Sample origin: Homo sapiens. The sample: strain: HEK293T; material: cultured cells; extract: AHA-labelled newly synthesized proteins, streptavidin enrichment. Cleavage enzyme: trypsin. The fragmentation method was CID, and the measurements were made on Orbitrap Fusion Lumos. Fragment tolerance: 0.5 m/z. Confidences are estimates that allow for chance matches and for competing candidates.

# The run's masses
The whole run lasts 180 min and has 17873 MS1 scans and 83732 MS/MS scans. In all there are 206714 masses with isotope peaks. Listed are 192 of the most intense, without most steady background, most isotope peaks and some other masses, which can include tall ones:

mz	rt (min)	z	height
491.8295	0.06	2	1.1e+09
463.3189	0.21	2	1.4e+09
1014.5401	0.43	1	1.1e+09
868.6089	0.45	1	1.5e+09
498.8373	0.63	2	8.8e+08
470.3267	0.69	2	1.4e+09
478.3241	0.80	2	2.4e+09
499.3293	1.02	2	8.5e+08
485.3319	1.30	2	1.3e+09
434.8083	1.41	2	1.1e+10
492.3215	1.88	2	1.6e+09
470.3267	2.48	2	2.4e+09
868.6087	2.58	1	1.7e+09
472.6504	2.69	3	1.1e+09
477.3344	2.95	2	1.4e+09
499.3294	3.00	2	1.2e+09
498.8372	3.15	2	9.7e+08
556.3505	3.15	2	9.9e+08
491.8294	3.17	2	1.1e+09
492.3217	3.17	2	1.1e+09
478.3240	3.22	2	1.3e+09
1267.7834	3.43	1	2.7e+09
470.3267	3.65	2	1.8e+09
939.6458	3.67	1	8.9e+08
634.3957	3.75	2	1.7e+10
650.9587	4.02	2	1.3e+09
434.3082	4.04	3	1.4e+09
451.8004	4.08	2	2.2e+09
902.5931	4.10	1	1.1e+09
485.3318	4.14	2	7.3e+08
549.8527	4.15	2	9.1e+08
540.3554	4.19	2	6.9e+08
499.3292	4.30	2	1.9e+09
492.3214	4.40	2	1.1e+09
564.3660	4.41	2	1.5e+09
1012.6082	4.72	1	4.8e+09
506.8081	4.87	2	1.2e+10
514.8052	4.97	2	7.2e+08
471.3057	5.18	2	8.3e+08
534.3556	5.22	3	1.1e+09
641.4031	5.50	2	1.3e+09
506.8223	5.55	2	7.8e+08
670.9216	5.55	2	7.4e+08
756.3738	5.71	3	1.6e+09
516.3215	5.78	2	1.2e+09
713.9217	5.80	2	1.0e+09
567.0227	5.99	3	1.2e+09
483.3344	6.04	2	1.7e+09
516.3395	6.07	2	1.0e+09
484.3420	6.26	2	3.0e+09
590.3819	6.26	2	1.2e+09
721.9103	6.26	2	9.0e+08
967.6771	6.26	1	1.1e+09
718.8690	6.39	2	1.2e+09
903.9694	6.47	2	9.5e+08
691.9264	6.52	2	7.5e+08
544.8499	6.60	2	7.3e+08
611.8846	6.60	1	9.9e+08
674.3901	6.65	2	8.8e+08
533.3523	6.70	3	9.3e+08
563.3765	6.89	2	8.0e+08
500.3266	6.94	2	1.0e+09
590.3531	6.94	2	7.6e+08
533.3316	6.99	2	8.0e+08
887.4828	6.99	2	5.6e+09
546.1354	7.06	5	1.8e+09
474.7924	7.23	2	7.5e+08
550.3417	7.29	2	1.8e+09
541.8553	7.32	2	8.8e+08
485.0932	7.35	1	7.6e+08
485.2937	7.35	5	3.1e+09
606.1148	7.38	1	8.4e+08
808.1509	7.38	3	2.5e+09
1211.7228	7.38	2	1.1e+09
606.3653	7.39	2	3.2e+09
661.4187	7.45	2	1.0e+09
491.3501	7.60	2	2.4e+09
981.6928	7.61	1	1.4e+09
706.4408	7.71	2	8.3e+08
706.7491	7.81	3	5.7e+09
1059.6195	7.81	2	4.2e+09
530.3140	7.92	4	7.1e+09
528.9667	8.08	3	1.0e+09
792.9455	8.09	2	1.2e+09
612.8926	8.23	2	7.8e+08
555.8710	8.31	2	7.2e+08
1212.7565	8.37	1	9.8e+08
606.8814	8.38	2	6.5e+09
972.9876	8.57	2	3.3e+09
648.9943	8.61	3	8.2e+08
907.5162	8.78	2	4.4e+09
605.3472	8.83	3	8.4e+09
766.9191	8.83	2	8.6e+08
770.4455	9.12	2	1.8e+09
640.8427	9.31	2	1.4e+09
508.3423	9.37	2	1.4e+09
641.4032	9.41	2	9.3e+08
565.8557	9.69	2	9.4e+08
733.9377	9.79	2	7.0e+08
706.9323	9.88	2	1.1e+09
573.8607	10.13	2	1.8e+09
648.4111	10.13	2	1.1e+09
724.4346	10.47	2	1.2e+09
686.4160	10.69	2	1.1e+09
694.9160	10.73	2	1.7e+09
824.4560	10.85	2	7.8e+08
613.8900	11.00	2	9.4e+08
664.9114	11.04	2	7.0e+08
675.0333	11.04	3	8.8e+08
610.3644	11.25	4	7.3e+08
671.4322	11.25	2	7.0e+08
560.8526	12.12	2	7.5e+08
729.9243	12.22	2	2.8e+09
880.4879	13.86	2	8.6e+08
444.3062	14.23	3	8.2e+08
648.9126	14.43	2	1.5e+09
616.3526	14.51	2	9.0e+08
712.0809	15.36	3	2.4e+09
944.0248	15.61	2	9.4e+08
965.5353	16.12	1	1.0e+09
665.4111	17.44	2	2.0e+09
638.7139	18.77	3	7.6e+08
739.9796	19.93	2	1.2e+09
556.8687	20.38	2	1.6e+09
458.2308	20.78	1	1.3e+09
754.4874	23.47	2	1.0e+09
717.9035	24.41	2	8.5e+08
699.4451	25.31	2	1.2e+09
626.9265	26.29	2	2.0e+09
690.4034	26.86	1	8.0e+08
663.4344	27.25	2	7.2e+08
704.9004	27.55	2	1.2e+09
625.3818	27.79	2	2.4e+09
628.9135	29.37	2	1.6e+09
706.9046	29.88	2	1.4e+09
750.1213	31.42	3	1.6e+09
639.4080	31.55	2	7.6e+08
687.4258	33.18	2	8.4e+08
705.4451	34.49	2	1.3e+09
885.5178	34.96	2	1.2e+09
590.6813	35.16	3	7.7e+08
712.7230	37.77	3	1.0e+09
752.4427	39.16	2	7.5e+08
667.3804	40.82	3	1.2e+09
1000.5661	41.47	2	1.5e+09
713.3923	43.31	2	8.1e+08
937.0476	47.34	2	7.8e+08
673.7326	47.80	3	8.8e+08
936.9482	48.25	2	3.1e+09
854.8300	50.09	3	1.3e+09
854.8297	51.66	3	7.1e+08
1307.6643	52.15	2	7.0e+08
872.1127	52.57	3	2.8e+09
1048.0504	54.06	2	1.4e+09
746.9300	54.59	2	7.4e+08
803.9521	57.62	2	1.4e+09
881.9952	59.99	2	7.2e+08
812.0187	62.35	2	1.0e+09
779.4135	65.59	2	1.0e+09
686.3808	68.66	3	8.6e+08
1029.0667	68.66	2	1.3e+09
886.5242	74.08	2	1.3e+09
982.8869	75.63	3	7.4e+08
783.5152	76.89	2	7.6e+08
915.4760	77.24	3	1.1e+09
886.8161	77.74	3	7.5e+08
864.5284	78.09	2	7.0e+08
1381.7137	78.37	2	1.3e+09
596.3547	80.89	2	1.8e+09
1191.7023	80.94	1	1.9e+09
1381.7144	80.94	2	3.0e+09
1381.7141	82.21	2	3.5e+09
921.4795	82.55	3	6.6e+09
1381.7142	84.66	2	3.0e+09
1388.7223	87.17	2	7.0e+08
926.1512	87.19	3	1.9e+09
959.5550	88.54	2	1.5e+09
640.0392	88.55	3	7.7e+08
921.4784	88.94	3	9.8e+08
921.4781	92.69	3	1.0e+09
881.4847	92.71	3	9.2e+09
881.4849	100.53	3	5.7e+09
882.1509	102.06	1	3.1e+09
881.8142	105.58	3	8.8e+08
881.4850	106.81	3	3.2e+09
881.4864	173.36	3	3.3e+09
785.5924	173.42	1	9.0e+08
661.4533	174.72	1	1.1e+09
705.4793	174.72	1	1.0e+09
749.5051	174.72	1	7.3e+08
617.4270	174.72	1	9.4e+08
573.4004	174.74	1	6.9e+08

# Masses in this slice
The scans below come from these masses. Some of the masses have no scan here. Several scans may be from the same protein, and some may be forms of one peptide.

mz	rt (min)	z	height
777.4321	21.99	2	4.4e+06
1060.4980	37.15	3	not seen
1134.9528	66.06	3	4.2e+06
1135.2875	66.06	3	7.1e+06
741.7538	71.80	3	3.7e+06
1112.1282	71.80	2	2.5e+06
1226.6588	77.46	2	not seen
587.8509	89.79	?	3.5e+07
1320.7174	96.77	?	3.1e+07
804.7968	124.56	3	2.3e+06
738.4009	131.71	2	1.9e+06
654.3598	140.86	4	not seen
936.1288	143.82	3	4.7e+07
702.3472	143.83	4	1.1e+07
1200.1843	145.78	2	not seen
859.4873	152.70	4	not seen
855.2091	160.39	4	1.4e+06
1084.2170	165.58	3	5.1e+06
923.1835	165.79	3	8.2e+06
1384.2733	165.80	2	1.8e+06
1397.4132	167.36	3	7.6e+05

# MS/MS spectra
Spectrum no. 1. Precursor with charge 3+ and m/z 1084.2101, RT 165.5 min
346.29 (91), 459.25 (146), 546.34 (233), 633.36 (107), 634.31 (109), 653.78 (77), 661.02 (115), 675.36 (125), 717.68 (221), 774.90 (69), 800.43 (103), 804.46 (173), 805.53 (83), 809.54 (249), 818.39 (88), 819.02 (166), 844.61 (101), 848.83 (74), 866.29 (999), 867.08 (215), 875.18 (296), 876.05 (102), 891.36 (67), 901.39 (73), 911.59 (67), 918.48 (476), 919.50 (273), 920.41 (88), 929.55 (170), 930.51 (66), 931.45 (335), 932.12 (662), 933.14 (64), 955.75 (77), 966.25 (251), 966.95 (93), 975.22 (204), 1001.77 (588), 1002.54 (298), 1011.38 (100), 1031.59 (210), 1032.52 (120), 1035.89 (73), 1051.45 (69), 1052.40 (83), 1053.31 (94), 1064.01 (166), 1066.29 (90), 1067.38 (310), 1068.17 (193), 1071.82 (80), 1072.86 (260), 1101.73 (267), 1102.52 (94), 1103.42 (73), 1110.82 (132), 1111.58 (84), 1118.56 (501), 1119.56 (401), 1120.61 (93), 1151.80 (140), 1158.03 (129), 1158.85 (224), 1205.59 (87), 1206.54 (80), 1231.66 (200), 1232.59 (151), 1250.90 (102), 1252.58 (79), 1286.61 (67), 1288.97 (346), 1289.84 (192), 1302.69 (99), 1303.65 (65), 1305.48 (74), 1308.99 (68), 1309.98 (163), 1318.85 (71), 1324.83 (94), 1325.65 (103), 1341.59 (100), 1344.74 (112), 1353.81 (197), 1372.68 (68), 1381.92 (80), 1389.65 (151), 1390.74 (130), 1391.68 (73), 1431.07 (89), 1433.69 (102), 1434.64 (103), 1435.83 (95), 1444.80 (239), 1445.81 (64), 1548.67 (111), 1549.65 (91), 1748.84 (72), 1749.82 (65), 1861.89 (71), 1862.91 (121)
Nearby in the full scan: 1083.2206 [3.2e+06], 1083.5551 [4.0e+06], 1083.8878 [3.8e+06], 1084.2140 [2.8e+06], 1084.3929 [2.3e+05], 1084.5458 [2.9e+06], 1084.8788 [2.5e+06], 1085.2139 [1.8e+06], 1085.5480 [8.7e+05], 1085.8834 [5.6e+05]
Candidate peptides: {"(tmtpro)-GFGYAEFEDLDSLLSALSLNEESLGNR": "high, 99%"}
Protein: Eukaryotic translation initiation factor 4B (EIF4B, P23588)
Fragment matches: 346.29 = y3; 459.25 = y4; 546.34 = y5; 661.02 = b9^2+; 675.36 = y6; 774.90 = b11^2+; 800.43 = b5; 804.46 = y7; 805.53 = y7 M+1; 866.29 = b13-H2O^2+; 875.18 = b13^2+; 901.39 = y8-NH3; 911.59 = b6-H2O; 918.48 = y8; 919.50 = y8 M+1; 929.55 = b6; 930.51 = b6 M+1; 931.45 = b14^2+; 966.25 = y18^2+ or b15-H2O^2+; 975.22 = b15^2+; 1001.77 = b16-H2O^2+; 1031.59 = y9; 1032.52 = y9 M+1; 1067.38 = b17^2+; 1101.73 = b18-H2O^2+; 1110.82 = b18^2+; 1118.56 = y10; 1119.56 = y10 M+1; 1205.59 = b8; 1206.54 = b8 M+1; 1231.66 = y11; 1232.59 = y11 M+1; 1252.58 = y23-H2O^2+; 1288.97 = b21^2+; 1302.69 = y12; 1303.65 = y12 M+1; 1372.68 = y13-NH3; 1389.65 = y13; 1390.74 = y13 M+1; 1433.69 = b10; 1434.64 = b10 M+1; 1548.67 = b11; 1549.65 = b11 M+1; 1748.84 = b13; 1749.82 = b13 M+1; 1861.89 = b14

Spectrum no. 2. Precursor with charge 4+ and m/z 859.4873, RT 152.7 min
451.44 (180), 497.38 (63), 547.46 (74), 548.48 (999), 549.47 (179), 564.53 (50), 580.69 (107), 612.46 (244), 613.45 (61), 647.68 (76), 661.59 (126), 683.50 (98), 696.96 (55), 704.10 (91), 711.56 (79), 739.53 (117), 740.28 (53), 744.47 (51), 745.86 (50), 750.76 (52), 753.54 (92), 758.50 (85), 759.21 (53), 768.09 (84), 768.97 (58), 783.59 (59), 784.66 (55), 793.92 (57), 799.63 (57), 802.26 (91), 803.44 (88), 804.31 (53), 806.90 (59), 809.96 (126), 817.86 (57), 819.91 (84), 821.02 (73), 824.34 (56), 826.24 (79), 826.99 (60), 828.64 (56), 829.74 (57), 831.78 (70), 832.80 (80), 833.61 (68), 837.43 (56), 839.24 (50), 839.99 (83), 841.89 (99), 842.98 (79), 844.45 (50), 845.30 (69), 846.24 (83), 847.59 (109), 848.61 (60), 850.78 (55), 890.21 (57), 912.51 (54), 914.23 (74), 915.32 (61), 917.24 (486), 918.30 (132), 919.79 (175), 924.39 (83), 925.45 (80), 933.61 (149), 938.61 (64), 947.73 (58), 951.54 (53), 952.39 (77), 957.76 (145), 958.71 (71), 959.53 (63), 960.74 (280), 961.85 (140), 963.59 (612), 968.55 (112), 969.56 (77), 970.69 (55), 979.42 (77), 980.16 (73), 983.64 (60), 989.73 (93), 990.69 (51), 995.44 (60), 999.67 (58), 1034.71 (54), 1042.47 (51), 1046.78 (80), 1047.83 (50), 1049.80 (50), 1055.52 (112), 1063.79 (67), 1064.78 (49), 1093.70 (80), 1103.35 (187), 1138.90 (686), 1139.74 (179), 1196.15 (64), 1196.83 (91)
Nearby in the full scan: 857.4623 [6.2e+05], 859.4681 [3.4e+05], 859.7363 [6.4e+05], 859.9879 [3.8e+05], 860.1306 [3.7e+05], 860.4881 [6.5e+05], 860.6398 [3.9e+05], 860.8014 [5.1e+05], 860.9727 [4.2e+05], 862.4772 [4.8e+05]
Candidate peptides: {"(tmtpro)-AIFFPAATGILAGANISGDLADPQSAIPK(tmtpro)": "fairly high, 90%"}
Protein: Solute carrier family 12 member 2 (SLC12A2, P55011)
Fragment matches: 451.44 = y1; 548.48 = y2; 549.47 = y2 M+1; 580.69 = y8^2+; 661.59 = y3; 758.50 = y12^2+; 783.59 = b4; 802.26 = y13^2+; 917.24 = b16^2+; 933.61 = b6-H2O; 947.73 = y6; 960.74 = b17^2+; 1046.78 = b19^2+; 1103.35 = b20^2+; 1138.90 = b21^2+

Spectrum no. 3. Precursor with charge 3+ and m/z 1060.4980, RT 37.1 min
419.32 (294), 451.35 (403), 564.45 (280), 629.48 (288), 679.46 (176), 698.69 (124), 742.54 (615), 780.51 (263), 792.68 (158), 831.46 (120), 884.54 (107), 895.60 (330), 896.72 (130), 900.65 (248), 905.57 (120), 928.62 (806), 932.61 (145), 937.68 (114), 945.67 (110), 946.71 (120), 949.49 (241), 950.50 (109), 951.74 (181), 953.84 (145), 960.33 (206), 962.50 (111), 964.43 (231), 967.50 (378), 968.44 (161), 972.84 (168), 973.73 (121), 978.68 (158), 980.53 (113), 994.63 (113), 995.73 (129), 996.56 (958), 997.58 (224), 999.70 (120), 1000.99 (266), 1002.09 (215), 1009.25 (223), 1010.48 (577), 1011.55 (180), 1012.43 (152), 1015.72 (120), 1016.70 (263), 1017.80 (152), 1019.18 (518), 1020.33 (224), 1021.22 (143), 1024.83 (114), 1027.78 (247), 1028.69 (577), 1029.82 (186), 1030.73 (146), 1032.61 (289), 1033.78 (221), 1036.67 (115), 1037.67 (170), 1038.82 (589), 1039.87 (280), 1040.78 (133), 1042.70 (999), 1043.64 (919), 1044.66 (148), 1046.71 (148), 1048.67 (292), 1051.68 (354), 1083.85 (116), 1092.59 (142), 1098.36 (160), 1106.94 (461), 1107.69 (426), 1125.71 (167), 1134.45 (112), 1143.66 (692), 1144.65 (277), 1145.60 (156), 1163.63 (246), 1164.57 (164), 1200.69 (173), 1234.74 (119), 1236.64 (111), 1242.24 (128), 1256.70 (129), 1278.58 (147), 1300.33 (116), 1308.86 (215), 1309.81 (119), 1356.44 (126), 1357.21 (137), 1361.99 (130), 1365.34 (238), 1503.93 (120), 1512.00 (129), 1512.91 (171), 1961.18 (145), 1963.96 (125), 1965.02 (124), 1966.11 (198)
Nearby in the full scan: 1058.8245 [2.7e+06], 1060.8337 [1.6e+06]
Candidate peptides: {"EQHLSENEPVDTNSDNNLFTDTDLK(tmtpro)": "high, 99%"}
Protein: Nibrin (NBN, O60934)
Fragment matches: 451.35 = y1; 564.45 = y2; 679.46 = y3; 780.51 = y4; 895.60 = y5; 896.72 = y5 M+1; 905.57 = b16^2+; 951.74 = y14^2+; 962.50 = b17^2+; 967.50 = b8; 968.44 = b8 M+1; 996.56 = y6; 997.58 = y6 M+1; 1009.25 = y15^2+; 1019.18 = b18^2+; 1092.59 = b19^2+; 1106.94 = y17^2+; 1143.66 = y7; 1144.65 = y7 M+1; 1163.63 = b10; 1164.57 = b10 M+1; 1200.69 = b21^2+; 1242.24 = b22-H2O^2+; 1256.70 = y8; 1278.58 = b11; 1308.86 = b23^2+; 1365.34 = b24^2+

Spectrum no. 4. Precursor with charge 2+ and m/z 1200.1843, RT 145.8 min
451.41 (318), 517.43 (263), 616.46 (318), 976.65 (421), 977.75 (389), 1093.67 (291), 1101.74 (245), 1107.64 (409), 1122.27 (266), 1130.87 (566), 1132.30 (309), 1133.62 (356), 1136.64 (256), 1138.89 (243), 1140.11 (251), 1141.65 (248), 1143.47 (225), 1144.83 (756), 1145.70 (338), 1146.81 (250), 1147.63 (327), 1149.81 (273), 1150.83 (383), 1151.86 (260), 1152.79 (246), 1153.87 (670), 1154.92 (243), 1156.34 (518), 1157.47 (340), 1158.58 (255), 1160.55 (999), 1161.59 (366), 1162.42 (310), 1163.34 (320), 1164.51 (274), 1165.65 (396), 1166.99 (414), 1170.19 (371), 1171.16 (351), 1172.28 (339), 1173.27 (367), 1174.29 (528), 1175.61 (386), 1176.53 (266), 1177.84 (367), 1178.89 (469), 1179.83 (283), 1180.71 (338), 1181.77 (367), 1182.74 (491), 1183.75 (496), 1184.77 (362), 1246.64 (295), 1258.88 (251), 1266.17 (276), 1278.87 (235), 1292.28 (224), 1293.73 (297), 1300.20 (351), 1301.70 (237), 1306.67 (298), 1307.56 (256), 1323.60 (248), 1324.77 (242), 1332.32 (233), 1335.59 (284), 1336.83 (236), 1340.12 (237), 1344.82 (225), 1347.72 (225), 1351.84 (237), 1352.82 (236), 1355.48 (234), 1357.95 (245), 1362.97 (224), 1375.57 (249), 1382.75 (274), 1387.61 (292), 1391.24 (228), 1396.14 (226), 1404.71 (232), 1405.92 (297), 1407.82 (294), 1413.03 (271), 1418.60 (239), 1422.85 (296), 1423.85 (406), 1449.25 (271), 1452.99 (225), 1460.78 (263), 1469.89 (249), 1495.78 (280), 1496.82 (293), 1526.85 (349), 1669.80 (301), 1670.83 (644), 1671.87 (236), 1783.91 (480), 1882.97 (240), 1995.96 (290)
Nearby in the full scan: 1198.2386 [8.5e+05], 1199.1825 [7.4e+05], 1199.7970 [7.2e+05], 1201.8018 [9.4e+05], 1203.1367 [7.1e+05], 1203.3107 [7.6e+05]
Candidate peptides: {"(tmtpro)-VLVLGSGYISEPVLEYLSR isolated at M+1": "very low, 35%", "none of these": "medium, 65%"}
Protein: Alpha-aminoadipic semialdehyde synthase, mitochondrial (AASS, Q9UDR5), if the peptide is right
Fragment matches: 517.43 = b2; 616.46 = b3; 976.65 = y8; 1093.67 = b8; 1293.73 = b10; 1404.71 = b11-H2O; 1422.85 = b11; 1669.80 = y15

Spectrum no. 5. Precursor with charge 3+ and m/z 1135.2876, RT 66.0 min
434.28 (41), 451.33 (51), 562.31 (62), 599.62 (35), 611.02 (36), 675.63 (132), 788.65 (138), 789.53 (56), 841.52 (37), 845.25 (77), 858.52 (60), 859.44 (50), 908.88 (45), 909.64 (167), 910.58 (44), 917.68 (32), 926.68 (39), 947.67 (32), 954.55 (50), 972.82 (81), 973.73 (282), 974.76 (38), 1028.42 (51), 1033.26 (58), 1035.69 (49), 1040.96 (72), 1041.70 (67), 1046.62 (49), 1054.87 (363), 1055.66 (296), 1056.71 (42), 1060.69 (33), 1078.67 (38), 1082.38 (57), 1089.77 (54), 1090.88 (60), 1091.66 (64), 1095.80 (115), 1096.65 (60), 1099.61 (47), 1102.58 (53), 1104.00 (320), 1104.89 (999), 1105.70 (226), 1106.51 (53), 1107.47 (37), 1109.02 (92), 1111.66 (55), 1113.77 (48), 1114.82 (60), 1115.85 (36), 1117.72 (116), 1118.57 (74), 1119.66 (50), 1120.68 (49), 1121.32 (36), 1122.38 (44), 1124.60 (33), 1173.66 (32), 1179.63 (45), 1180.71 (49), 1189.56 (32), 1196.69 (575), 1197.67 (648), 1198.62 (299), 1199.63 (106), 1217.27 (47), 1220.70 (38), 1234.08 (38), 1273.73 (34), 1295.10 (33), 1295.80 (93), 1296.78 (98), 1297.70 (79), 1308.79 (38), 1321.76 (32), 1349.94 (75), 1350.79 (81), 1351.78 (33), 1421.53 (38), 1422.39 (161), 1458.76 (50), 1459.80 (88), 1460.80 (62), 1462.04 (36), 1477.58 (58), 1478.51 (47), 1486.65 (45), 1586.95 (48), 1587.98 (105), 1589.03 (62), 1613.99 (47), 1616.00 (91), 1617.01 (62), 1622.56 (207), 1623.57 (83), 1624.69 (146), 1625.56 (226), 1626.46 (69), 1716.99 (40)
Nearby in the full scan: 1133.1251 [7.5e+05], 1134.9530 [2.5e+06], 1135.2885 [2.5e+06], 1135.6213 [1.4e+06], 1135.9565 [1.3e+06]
Candidate peptides: {"(tmtpro)-EQPEK(tmtpro)EPELQ(deam)QYVPQLQNNTILR": "low, 50%", "(tmtpro)-EQPEK(tmtpro)EPELQQ(deam)YVPQLQNNTILR": "very low, 15%", "(tmtpro)-EQPEK(tmtpro)EPELQQYVPQLQNNTILR isolated at M+1": "very low, 10%", "(tmtpro)-EQ(deam)PEK(tmtpro)EPELQQYVPQLQNNTILR": "very low, 5%", "none of these": "very low, 20%"}
Protein: Eukaryotic translation initiation factor 3 subunit A (EIF3A, Q14152)
Fragment matches, assuming the first: 434.28 = b1; 562.31 = b2; 675.63 = b6^2+; 788.65 = b8^2+ or b4; 841.52 = y7-NH3; 909.64 = b10^2+; 973.73 = b11^2+; 1054.87 = b12^2+; 1095.80 = b13-H2O^2+; 1099.61 = y9; 1104.89 = b13^2+; 1196.69 = y10; 1217.27 = b15^2+; 1220.70 = b5; 1273.73 = b16^2+; 1295.80 = y11; 1308.79 = y19^2+; 1349.94 = b6; 1458.76 = y12; 1586.95 = y13

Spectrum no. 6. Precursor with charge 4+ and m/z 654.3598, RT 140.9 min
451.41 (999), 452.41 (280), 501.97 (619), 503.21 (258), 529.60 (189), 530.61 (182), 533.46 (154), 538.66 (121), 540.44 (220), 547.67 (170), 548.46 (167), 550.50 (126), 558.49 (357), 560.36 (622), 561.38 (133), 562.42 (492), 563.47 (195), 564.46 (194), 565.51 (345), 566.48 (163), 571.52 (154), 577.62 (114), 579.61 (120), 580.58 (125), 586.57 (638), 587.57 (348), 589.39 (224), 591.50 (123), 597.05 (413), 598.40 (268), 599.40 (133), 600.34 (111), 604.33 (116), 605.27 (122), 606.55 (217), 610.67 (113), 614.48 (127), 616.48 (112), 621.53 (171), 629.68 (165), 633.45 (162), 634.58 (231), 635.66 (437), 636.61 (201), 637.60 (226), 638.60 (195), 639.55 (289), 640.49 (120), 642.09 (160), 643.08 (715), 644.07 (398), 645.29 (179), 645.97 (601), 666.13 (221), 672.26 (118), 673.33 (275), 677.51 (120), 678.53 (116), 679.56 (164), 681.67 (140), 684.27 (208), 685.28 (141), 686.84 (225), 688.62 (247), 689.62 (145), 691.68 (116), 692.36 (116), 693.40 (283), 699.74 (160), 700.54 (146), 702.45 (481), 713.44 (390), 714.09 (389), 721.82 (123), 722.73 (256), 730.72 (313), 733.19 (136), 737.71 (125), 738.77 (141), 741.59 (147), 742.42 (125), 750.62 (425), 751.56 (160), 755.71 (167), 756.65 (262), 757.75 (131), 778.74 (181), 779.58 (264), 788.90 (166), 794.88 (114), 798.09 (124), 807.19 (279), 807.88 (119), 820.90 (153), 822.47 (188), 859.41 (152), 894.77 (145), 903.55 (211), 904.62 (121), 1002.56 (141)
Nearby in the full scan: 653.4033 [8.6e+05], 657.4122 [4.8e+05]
Candidate peptides: {"(tmtpro)-SGIPDEVLQSILDQYSNK(tmtpro)": "high, 99%"}
Protein: Zinc finger protein 281 (ZNF281, Q9Y2X9)
Fragment matches: 451.41 = y1; 452.41 = y1 M+1; 562.42 = b3; 563.47 = b3 M+1; 565.51 = y2; 566.48 = y2 M+1; 586.57 = y7^2+; 643.08 = y8^2+; 666.13 = b10^2+; 750.62 = y10^2+; 807.19 = y11^2+; 903.55 = b6; 904.62 = b6 M+1; 1002.56 = b7

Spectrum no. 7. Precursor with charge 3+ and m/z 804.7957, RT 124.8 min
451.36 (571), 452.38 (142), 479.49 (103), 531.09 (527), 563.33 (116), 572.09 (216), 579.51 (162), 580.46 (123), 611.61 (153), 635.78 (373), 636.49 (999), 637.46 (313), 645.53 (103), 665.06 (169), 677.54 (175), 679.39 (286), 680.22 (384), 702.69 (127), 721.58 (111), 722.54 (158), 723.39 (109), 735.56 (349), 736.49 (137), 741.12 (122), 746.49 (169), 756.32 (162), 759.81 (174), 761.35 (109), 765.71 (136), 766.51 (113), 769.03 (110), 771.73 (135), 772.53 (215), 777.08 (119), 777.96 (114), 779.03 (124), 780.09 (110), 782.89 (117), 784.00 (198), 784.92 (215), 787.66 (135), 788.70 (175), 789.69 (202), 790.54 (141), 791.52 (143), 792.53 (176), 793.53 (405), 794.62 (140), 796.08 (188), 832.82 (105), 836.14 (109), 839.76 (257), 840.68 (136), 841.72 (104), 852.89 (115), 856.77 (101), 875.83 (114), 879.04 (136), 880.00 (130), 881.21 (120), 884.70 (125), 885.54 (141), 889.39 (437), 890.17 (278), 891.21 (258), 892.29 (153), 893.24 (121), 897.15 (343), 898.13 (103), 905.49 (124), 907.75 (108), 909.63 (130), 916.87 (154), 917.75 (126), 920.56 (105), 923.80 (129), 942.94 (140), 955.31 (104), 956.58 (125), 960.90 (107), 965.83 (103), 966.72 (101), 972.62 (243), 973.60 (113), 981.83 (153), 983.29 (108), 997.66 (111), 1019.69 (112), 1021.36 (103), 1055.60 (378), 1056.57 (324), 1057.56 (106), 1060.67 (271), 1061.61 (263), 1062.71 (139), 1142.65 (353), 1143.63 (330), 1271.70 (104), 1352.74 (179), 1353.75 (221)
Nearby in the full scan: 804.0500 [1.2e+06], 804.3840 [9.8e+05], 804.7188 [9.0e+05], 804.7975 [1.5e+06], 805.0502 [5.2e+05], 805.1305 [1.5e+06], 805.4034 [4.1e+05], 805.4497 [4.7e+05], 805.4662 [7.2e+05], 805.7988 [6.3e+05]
Candidate peptides: {"(tmtpro)-NYLNFVSPLPDIVGQK(tmtpro)": "high, 99%"}
Protein: Zinc finger protein 281 (ZNF281, Q9Y2X9)
Fragment matches: 451.36 = y1; 452.38 = y1 M+1; 531.09 = y7^2+; 579.51 = y2; 635.78 = y9^2+; 636.49 = y3; 637.46 = y3 M+1; 679.39 = y10^2+; 735.56 = y4; 736.49 = y4 M+1; 791.52 = b4-H2O; 839.76 = b12^2+; 889.39 = b13^2+; 956.58 = b5; 981.83 = b15^2+; 997.66 = y15^2+; 1055.60 = b6; 1060.67 = y7; 1142.65 = b7; 1352.74 = b9

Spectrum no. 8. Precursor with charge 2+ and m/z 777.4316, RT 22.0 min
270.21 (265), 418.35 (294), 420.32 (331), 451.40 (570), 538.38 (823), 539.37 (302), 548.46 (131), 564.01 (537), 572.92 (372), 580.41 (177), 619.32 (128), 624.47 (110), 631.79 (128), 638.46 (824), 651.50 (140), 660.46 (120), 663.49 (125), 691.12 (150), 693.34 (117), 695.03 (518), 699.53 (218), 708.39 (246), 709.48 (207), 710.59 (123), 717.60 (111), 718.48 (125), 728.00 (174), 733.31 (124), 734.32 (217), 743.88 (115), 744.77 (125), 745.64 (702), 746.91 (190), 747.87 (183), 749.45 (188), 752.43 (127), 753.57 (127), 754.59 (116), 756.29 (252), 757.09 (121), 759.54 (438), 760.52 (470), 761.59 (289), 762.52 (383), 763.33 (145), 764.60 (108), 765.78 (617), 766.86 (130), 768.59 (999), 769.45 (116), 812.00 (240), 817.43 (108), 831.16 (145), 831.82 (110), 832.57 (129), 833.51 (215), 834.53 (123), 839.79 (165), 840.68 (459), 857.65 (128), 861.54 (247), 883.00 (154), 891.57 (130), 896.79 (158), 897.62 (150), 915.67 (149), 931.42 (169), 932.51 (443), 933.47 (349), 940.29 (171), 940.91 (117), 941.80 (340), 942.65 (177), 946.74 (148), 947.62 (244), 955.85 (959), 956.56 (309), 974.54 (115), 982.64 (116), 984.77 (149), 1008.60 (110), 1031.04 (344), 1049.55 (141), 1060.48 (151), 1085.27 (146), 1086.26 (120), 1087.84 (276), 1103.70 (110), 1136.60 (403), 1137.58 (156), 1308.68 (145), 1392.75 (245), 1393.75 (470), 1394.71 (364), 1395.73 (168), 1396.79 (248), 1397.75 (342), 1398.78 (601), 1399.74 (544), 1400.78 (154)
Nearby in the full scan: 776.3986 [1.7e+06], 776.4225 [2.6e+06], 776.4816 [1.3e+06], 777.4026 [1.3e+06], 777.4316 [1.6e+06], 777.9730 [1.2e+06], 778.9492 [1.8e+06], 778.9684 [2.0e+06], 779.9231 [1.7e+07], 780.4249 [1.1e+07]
Candidate peptides: {"(tmtpro)-LSSAVVFGGGEAR": "fairly high, 90%"}
Protein: Nibrin (NBN, O60934)
Fragment matches: 418.35 = b1; 663.49 = b4; 693.34 = y7; 762.52 = b5; 763.33 = b5 M+1; 768.59 = prec-H2O^2+; 861.54 = b6; 891.57 = y9; 1008.60 = b7; 1049.55 = y11; 1136.60 = y12; 1137.58 = y12 M+1; 1308.68 = b11

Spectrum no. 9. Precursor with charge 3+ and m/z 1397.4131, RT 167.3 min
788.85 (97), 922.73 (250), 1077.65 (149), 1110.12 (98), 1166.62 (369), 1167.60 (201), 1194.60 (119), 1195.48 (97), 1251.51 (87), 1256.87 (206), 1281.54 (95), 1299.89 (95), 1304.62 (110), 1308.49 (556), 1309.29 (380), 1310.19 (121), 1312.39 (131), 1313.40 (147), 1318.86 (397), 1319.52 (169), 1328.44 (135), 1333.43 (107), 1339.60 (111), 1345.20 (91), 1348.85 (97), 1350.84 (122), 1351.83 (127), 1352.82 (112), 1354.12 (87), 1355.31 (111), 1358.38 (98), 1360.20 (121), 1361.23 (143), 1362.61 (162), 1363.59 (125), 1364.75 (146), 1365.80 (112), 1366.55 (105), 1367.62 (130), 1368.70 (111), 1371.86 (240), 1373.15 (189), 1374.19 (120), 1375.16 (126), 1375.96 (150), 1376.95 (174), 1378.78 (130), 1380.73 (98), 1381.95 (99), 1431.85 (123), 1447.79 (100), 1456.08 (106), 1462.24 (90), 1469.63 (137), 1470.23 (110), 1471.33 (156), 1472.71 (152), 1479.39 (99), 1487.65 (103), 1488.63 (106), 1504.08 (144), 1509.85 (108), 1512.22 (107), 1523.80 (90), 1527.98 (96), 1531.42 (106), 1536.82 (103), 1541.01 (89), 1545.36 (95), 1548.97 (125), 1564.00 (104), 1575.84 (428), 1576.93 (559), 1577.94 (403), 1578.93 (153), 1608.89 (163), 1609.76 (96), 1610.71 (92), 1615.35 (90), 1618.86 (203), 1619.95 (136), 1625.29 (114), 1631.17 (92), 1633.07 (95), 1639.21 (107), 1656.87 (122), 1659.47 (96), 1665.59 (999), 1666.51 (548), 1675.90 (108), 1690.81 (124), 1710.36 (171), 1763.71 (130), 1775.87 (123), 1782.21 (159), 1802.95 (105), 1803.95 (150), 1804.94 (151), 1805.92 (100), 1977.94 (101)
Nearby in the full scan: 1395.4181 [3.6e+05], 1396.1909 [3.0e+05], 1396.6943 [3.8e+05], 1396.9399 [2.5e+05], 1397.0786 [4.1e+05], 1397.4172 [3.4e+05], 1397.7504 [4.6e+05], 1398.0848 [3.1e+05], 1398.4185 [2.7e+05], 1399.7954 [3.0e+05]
Candidate peptides: {"(tmtpro)-LGGDN(deam)TQLEAAEWLGLLGDEQVPQAESILDALSK(tmtpro)": "very low, 15%", "(tmtpro)-LGGDNTQLEAAEWLGLLGDEQVPQAESILDALSK(tmtpro) isolated at M+1": "very low, 15%", "(tmtpro)-LGGDNTQ(deam)LEAAEWLGLLGDEQVPQAESILDALSK(tmtpro)": "very low, 10%", "none of these": "low, 60%"}
Protein: Alpha-aminoadipic semialdehyde synthase, mitochondrial (AASS, Q9UDR5), if the peptide is right
Fragment matches, assuming the first: 1194.60 = b20^2+ or y20^2+; 1304.62 = b10; 1308.49 = b22^2+; 1350.84 = y10; 1351.83 = y10 M+1; 1479.39 = y25^2+; 1575.84 = y12; 1690.81 = b13; 1802.95 = y14; 1803.95 = b14; 1804.94 = b14 M+1

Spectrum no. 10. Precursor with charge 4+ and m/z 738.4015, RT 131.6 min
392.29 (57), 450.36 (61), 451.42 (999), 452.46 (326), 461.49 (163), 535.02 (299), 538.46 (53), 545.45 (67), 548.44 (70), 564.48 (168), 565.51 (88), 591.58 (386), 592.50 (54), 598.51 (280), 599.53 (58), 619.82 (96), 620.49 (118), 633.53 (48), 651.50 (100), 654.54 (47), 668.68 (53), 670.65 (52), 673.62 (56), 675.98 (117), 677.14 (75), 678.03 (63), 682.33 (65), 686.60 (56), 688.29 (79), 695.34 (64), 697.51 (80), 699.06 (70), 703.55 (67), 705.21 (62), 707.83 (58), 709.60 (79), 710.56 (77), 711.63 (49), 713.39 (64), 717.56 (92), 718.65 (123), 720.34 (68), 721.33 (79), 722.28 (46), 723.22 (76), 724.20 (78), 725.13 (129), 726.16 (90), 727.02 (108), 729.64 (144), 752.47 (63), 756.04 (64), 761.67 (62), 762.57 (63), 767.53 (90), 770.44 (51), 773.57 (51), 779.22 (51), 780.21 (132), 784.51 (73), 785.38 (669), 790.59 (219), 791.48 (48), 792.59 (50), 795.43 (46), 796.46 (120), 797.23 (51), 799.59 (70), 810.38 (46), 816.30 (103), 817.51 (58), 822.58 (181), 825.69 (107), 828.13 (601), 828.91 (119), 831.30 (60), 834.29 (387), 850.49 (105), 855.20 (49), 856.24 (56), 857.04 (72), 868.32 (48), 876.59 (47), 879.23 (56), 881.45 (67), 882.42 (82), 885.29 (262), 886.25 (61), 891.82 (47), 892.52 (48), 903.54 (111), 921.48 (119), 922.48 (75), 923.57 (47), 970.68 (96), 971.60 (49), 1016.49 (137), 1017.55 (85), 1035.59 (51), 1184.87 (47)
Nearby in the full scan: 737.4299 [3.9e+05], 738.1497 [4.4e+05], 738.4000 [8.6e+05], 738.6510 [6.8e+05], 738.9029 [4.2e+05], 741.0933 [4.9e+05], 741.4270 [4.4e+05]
Candidate peptides: {"(tmtpro)-SPPYTAFLGNLPYDVTEESIK(tmtpro) isolated at M+1": "fairly high, 95%"}
Protein: Eukaryotic translation initiation factor 4B (EIF4B, P23588)
Fragment matches: 392.29 = b1; 451.42 = y1; 452.46 = y1 M+1; 461.49 = b6^2+ or a2; 564.48 = y2; 591.58 = b8^2+; 651.50 = y3; 790.59 = y11-H2O^2+; 850.49 = b5; 885.29 = y13^2+; 903.54 = b6-H2O; 921.48 = b6; 922.48 = b6 M+1; 970.68 = b15^2+

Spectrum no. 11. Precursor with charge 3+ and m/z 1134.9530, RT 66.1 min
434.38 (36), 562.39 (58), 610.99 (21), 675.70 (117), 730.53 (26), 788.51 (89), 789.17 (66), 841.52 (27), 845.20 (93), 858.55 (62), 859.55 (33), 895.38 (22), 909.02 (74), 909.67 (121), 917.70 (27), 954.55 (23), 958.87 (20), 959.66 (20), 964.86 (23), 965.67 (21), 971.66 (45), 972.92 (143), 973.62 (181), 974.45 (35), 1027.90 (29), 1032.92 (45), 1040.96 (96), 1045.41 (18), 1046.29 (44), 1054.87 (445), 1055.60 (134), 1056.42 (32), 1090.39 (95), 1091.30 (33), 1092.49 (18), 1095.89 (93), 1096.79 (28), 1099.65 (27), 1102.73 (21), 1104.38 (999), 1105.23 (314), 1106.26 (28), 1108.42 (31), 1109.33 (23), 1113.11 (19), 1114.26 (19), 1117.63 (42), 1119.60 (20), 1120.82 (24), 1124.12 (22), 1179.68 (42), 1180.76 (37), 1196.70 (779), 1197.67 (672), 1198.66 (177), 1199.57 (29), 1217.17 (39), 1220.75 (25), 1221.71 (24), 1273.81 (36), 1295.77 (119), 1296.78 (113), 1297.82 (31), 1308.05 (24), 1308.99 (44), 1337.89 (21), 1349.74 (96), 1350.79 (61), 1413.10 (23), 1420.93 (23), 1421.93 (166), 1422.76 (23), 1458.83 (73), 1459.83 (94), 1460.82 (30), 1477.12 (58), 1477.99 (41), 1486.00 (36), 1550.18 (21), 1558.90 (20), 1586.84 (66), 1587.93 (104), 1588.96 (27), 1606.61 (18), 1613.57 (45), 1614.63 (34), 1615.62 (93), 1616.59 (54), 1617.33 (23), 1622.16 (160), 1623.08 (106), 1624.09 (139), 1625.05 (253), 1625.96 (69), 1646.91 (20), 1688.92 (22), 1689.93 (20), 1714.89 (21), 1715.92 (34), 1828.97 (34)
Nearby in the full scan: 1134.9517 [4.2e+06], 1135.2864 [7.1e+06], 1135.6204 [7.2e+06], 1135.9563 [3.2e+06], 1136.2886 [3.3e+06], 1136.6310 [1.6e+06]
Candidate peptides: {"(tmtpro)-EQPEK(tmtpro)EPELQQYVPQLQNNTILR": "high, 99%"}
Protein: Eukaryotic translation initiation factor 3 subunit A (EIF3A, Q14152)
Fragment matches: 434.38 = b1; 562.39 = b2; 675.70 = b6^2+; 730.53 = y6; 788.51 = b4 or b8^2+; 841.52 = y7-NH3; 845.20 = b9^2+; 858.55 = y7; 859.55 = y7 M+1; 909.02 = b10^2+; 954.55 = y8-NH3; 971.66 = y8; 972.92 = b11^2+; 1054.87 = b12^2+; 1099.65 = y9; 1104.38 = b13^2+; 1179.68 = y10-NH3; 1180.76 = y10-NH3 M+1; 1196.70 = y10; 1197.67 = y10 M+1; 1220.75 = b5; 1221.71 = b5 M+1; 1295.77 = y11; 1296.78 = y11 M+1; 1349.74 = b6; 1350.79 = b6 M+1; 1458.83 = y12; 1586.84 = y13; 1688.92 = b9; 1689.93 = b9 M+1; 1714.89 = y14

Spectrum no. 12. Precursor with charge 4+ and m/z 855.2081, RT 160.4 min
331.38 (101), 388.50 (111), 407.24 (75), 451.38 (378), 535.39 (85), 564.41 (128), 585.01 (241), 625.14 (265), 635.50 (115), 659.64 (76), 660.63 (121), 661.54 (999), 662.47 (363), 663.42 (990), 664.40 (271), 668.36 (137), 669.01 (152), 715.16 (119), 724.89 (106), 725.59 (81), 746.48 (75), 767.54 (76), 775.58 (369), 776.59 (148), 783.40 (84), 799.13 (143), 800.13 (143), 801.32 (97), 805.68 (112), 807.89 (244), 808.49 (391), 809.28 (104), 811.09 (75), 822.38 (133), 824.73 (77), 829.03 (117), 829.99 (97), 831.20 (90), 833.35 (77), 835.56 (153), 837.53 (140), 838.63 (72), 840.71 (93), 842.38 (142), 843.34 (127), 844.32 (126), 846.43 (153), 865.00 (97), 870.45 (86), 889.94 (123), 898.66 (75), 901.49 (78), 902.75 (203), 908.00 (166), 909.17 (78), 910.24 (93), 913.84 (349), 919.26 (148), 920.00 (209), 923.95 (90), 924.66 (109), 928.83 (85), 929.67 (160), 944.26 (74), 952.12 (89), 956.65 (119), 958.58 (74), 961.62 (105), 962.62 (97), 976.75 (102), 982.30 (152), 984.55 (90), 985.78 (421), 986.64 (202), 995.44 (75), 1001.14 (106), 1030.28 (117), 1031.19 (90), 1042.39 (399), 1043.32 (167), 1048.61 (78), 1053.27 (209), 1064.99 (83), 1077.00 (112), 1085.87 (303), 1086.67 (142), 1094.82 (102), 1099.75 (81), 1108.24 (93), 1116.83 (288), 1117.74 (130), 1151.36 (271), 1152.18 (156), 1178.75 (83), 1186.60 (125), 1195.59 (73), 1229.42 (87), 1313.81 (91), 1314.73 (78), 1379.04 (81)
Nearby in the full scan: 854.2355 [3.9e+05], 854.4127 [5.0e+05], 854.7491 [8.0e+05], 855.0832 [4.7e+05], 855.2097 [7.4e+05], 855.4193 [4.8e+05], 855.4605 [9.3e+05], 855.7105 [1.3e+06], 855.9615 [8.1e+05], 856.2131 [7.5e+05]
Candidate peptides: {"(tmtpro)-ETQPPETVQNWIELLSGETWNPLK(tmtpro)": "high, 99%"}
Protein: Golgi phosphoprotein 3 (GOLPH3, Q9H4A6)
Fragment matches: 388.50 = y4^2+; 451.38 = y1; 535.39 = b2; 564.41 = y2; 635.50 = a3; 661.54 = y3; 662.47 = y3 M+1; 663.42 = b3; 664.40 = b3 M+1; 775.58 = y4; 776.59 = y4 M+1; 902.75 = y13^2+; 958.58 = a6; 961.62 = y5; 976.75 = b14-H2O^2+; 985.78 = b14^2+; 1042.39 = b15^2+; 1085.87 = b16^2+; 1116.83 = y16^2+; 1178.75 = b18^2+; 1186.60 = b8; 1229.42 = b19^2+

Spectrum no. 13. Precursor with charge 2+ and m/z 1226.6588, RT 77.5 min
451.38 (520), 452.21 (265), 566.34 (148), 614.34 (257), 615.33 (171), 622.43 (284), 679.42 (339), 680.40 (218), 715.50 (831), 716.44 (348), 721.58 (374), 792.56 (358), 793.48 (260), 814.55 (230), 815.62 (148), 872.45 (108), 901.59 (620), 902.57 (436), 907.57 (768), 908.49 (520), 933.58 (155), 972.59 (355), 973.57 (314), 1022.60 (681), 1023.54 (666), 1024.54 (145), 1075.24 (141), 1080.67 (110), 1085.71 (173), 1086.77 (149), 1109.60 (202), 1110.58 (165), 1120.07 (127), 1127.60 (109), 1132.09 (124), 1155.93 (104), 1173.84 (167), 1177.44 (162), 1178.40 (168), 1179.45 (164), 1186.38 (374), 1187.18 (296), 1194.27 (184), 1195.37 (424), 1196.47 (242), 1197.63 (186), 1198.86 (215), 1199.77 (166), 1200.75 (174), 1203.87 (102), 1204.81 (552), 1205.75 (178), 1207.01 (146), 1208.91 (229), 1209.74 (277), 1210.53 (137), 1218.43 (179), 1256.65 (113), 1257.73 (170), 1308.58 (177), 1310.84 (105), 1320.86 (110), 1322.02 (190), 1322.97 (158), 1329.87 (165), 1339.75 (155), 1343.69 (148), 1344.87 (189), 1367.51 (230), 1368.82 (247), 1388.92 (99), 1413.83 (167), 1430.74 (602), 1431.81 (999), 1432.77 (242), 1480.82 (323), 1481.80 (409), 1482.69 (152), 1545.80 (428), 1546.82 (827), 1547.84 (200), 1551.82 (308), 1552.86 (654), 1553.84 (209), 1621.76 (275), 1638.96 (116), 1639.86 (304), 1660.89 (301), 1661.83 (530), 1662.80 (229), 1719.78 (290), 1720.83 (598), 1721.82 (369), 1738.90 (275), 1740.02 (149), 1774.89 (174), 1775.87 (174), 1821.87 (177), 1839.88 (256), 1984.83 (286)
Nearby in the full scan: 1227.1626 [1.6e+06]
Candidate peptides: {"(tmtpro)-FNLIDDSSGNLASVTYK(tmtpro)": "high, 99%"}
Protein: Sodium-dependent neutral amino acid transporter B(0)AT2 (SLC6A15, Q9H2J7)
Fragment matches: 451.38 = y1; 566.34 = b2; 614.34 = y2; 679.42 = b3; 715.50 = y3; 716.44 = y3 M+1; 792.56 = b4; 814.55 = y4; 815.62 = y4 M+1; 901.59 = y5; 902.57 = y5 M+1; 907.57 = b5; 908.49 = b5 M+1; 972.59 = y6; 1022.60 = b6; 1085.71 = y7; 1086.77 = y7 M+1; 1109.60 = b7; 1110.58 = b7 M+1; 1199.77 = y8; 1256.65 = y9; 1339.75 = a10; 1343.69 = y10; 1413.83 = y11-NH3; 1430.74 = y11; 1480.82 = b11; 1545.80 = y12; 1551.82 = b12; 1621.76 = b13-NH3; 1638.96 = b13; 1660.89 = y13; 1821.87 = b15-NH3

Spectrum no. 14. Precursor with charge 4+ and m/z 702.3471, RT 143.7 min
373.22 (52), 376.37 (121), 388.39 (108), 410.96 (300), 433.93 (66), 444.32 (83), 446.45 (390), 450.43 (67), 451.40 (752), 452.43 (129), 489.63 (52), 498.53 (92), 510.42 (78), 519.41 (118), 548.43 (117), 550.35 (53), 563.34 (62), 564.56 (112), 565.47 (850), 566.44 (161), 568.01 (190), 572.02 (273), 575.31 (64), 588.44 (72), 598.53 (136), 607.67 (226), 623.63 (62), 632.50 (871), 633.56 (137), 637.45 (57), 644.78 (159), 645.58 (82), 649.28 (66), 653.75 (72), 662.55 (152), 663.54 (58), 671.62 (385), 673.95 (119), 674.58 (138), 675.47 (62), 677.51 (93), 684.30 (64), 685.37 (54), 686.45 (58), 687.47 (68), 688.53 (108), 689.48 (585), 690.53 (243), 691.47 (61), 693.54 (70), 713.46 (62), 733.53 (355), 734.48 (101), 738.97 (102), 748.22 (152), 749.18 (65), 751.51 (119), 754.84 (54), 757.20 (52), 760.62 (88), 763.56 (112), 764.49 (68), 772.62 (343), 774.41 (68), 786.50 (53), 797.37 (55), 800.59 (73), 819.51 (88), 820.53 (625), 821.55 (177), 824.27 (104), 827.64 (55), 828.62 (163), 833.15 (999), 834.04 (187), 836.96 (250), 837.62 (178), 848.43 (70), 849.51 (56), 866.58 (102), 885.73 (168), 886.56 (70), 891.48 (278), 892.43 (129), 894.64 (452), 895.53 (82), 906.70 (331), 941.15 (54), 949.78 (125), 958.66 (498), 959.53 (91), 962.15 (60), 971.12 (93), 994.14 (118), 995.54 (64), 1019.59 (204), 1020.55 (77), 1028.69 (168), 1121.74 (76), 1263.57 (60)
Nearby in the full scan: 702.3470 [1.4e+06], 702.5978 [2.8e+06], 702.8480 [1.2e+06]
Candidate peptides: {"(tmtpro)-DVLGMAQDEMAQAFEDWNK(tmtpro)": "high, 99%"}
Protein: 6-phosphogluconate dehydrogenase, decarboxylating (PGD, P52209)
Fragment matches: 376.37 = y3^2+; 410.96 = b5^2+; 433.93 = y4^2+; 446.45 = b6^2+; 451.40 = y1; 452.43 = y1 M+1; 498.53 = y5^2+; 519.41 = b2; 548.43 = y2-NH3; 565.47 = y2; 566.44 = y2 M+1; 572.02 = y6^2+; 632.50 = b3 or b9^2+; 671.62 = y8^2+; 689.48 = b4; 690.53 = b4 M+1; 733.53 = b11^2+ or y3-H2O; 751.51 = y3; 772.62 = y10^2+; 820.53 = b5; 821.55 = b5 M+1; 833.15 = b13^2+; 836.96 = y11^2+; 866.58 = y4; 891.48 = b6; 892.43 = b6 M+1; 894.64 = y12^2+; 906.70 = b14^2+; 958.66 = y13^2+; 971.12 = b15^2+; 994.14 = y14^2+; 995.54 = y5; 1019.59 = b7; 1020.55 = b7 M+1; 1028.69 = b16^2+; 1121.74 = b17^2+

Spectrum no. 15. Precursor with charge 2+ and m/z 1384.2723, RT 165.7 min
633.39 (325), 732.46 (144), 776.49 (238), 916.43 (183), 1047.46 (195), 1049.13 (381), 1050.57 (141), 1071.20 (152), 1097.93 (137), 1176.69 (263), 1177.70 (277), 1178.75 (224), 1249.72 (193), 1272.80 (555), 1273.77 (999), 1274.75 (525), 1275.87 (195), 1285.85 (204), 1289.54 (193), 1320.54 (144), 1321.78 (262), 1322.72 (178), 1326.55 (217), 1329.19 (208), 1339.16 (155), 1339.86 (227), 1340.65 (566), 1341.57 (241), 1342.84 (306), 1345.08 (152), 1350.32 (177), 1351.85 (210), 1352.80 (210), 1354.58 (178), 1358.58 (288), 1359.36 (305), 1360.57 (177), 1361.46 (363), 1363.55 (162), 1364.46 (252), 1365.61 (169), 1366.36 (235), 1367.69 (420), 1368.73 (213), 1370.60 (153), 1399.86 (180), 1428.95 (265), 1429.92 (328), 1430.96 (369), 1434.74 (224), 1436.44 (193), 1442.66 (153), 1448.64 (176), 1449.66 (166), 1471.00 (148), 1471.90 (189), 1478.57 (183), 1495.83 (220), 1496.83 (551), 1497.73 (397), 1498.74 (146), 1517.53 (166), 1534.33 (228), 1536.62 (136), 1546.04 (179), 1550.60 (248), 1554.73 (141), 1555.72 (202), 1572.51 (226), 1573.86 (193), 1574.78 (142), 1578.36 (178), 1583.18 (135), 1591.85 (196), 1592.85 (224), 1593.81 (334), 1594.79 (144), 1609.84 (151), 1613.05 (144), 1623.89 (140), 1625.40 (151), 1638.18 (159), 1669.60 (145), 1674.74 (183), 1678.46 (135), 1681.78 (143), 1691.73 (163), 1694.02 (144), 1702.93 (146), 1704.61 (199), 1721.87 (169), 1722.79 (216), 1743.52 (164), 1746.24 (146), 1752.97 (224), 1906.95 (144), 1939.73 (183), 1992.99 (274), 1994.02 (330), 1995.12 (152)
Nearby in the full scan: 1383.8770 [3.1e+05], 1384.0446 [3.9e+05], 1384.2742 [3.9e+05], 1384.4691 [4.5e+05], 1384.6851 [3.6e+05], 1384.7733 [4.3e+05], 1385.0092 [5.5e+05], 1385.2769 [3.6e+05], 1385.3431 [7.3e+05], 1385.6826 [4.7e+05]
Candidate peptides: {"(tmtpro)-WTAISALEYGVPVTLIGEAVFAR": "fairly high, 90%"}
Protein: 6-phosphogluconate dehydrogenase, decarboxylating (PGD, P52209)
Fragment matches: 732.46 = y7-NH3; 776.49 = b4; 916.43 = b6-H2O; 1176.69 = b8; 1272.80 = y12; 1321.78 = b9-H2O; 1322.72 = b9-H2O M+1; 1339.86 = b9; 1428.95 = y14; 1495.83 = b11; 1591.85 = y15; 1592.85 = b12; 1702.93 = y16-H2O

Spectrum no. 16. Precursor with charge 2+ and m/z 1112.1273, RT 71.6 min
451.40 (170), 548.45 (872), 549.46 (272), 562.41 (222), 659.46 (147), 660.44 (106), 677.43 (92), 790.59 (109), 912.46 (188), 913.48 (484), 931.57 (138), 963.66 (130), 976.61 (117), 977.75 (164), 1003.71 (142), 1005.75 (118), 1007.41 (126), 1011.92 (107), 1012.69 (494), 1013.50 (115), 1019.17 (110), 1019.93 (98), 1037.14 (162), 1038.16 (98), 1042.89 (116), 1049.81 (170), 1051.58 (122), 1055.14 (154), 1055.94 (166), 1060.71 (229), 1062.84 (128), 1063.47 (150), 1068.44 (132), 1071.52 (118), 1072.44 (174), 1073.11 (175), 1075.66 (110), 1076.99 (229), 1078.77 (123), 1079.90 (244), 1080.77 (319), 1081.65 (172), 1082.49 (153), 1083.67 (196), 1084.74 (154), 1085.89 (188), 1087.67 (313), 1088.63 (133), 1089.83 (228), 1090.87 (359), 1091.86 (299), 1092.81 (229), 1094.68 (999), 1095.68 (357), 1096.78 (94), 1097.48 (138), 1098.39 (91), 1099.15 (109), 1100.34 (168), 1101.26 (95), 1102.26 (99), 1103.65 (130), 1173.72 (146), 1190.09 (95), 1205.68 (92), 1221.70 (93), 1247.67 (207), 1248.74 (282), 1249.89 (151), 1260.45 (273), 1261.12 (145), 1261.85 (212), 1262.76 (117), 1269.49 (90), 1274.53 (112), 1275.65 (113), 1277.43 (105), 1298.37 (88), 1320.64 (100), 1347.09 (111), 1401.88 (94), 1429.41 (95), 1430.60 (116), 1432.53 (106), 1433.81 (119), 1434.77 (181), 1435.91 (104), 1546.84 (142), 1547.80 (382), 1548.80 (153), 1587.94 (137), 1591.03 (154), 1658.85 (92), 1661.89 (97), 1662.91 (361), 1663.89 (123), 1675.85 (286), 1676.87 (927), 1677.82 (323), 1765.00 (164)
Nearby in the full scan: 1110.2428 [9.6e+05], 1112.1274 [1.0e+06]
Candidate peptides: {"(tmtpro)-GSLPSGTTIEWLEPK(tmtpro)": "high, 99%"}
Protein: Oxysterol-binding protein-related protein 11 (OSBPL11, Q9BXB4)
Fragment matches: 451.40 = y1; 548.45 = y2; 549.46 = y2 M+1; 562.41 = b3; 659.46 = b4; 677.43 = y3; 790.59 = y4; 931.57 = y14^2+; 976.61 = y5; 1005.75 = b8; 1087.67 = y6-H2O; 1088.63 = y6-H2O M+1; 1247.67 = b10; 1433.81 = b11; 1546.84 = b12; 1547.80 = y11-NH3; 1548.80 = y11-NH3 M+1; 1661.89 = y12; 1675.85 = b13

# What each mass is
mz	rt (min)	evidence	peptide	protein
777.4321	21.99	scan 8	(tmtpro)-LSSAVVFGGGEAR	NBN
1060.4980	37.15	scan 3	EQHLSENEPVDTNSDNNLFTDTDLK(tmtpro)	NBN
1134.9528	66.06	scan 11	(tmtpro)-EQPEK(tmtpro)EPELQQYVPQLQNNTILR	EIF3A
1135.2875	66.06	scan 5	(tmtpro)-EQPEK(tmtpro)EPELQ(deam)QYVPQLQNNTILR (modification uncertain)	EIF3A
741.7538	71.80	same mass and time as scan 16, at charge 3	(tmtpro)-GSLPSGTTIEWLEPK(tmtpro)	OSBPL11
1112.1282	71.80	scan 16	(tmtpro)-GSLPSGTTIEWLEPK(tmtpro)	OSBPL11
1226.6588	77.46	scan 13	(tmtpro)-FNLIDDSSGNLASVTYK(tmtpro)	SLC6A15
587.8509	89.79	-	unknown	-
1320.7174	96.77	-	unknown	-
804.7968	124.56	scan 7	(tmtpro)-NYLNFVSPLPDIVGQK(tmtpro)	ZNF281
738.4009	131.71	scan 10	(tmtpro)-SPPYTAFLGNLPYDVTEESIK(tmtpro) isolated at M+1	EIF4B
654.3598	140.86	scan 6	(tmtpro)-SGIPDEVLQSILDQYSNK(tmtpro)	ZNF281
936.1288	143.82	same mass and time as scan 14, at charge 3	(tmtpro)-DVLGMAQDEMAQAFEDWNK(tmtpro)	PGD
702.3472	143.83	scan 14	(tmtpro)-DVLGMAQDEMAQAFEDWNK(tmtpro)	PGD
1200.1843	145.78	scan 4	(tmtpro)-VLVLGSGYISEPVLEYLSR isolated at M+1 (only a guess)	AASS, if the peptide is right
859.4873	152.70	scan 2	(tmtpro)-AIFFPAATGILAGANISGDLADPQSAIPK(tmtpro)	SLC12A2
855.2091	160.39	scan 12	(tmtpro)-ETQPPETVQNWIELLSGETWNPLK(tmtpro)	GOLPH3
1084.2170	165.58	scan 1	(tmtpro)-GFGYAEFEDLDSLLSALSLNEESLGNR	EIF4B
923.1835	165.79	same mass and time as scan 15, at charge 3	(tmtpro)-WTAISALEYGVPVTLIGEAVFAR	PGD
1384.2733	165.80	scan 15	(tmtpro)-WTAISALEYGVPVTLIGEAVFAR	PGD
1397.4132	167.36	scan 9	(tmtpro)-LGGDN(deam)TQLEAAEWLGLLGDEQVPQAESILDALSK(tmtpro) (only a guess)	AASS, if the peptide is right

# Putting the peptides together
- Scans 1 and 10: 2 peptides of Eukaryotic translation initiation factor 4B (EIF4B, P23588). These scans cover residues 93-113 and 138-164 of its 611 residues.
- Scans 3 and 8: 2 peptides of Nibrin (NBN, O60934). These scans cover residues 238-250 and 505-529 of its 754 residues.
- Scans 6 and 7: 2 peptides of Zinc finger protein 281 (ZNF281, Q9Y2X9). These scans cover residues 478-493 and 600-617 of its 895 residues.
- Scans 14 and 15: 2 peptides of 6-phosphogluconate dehydrogenase, decarboxylating (PGD, P52209). These scans cover residues 207-225 and 266-288 of its 483 residues.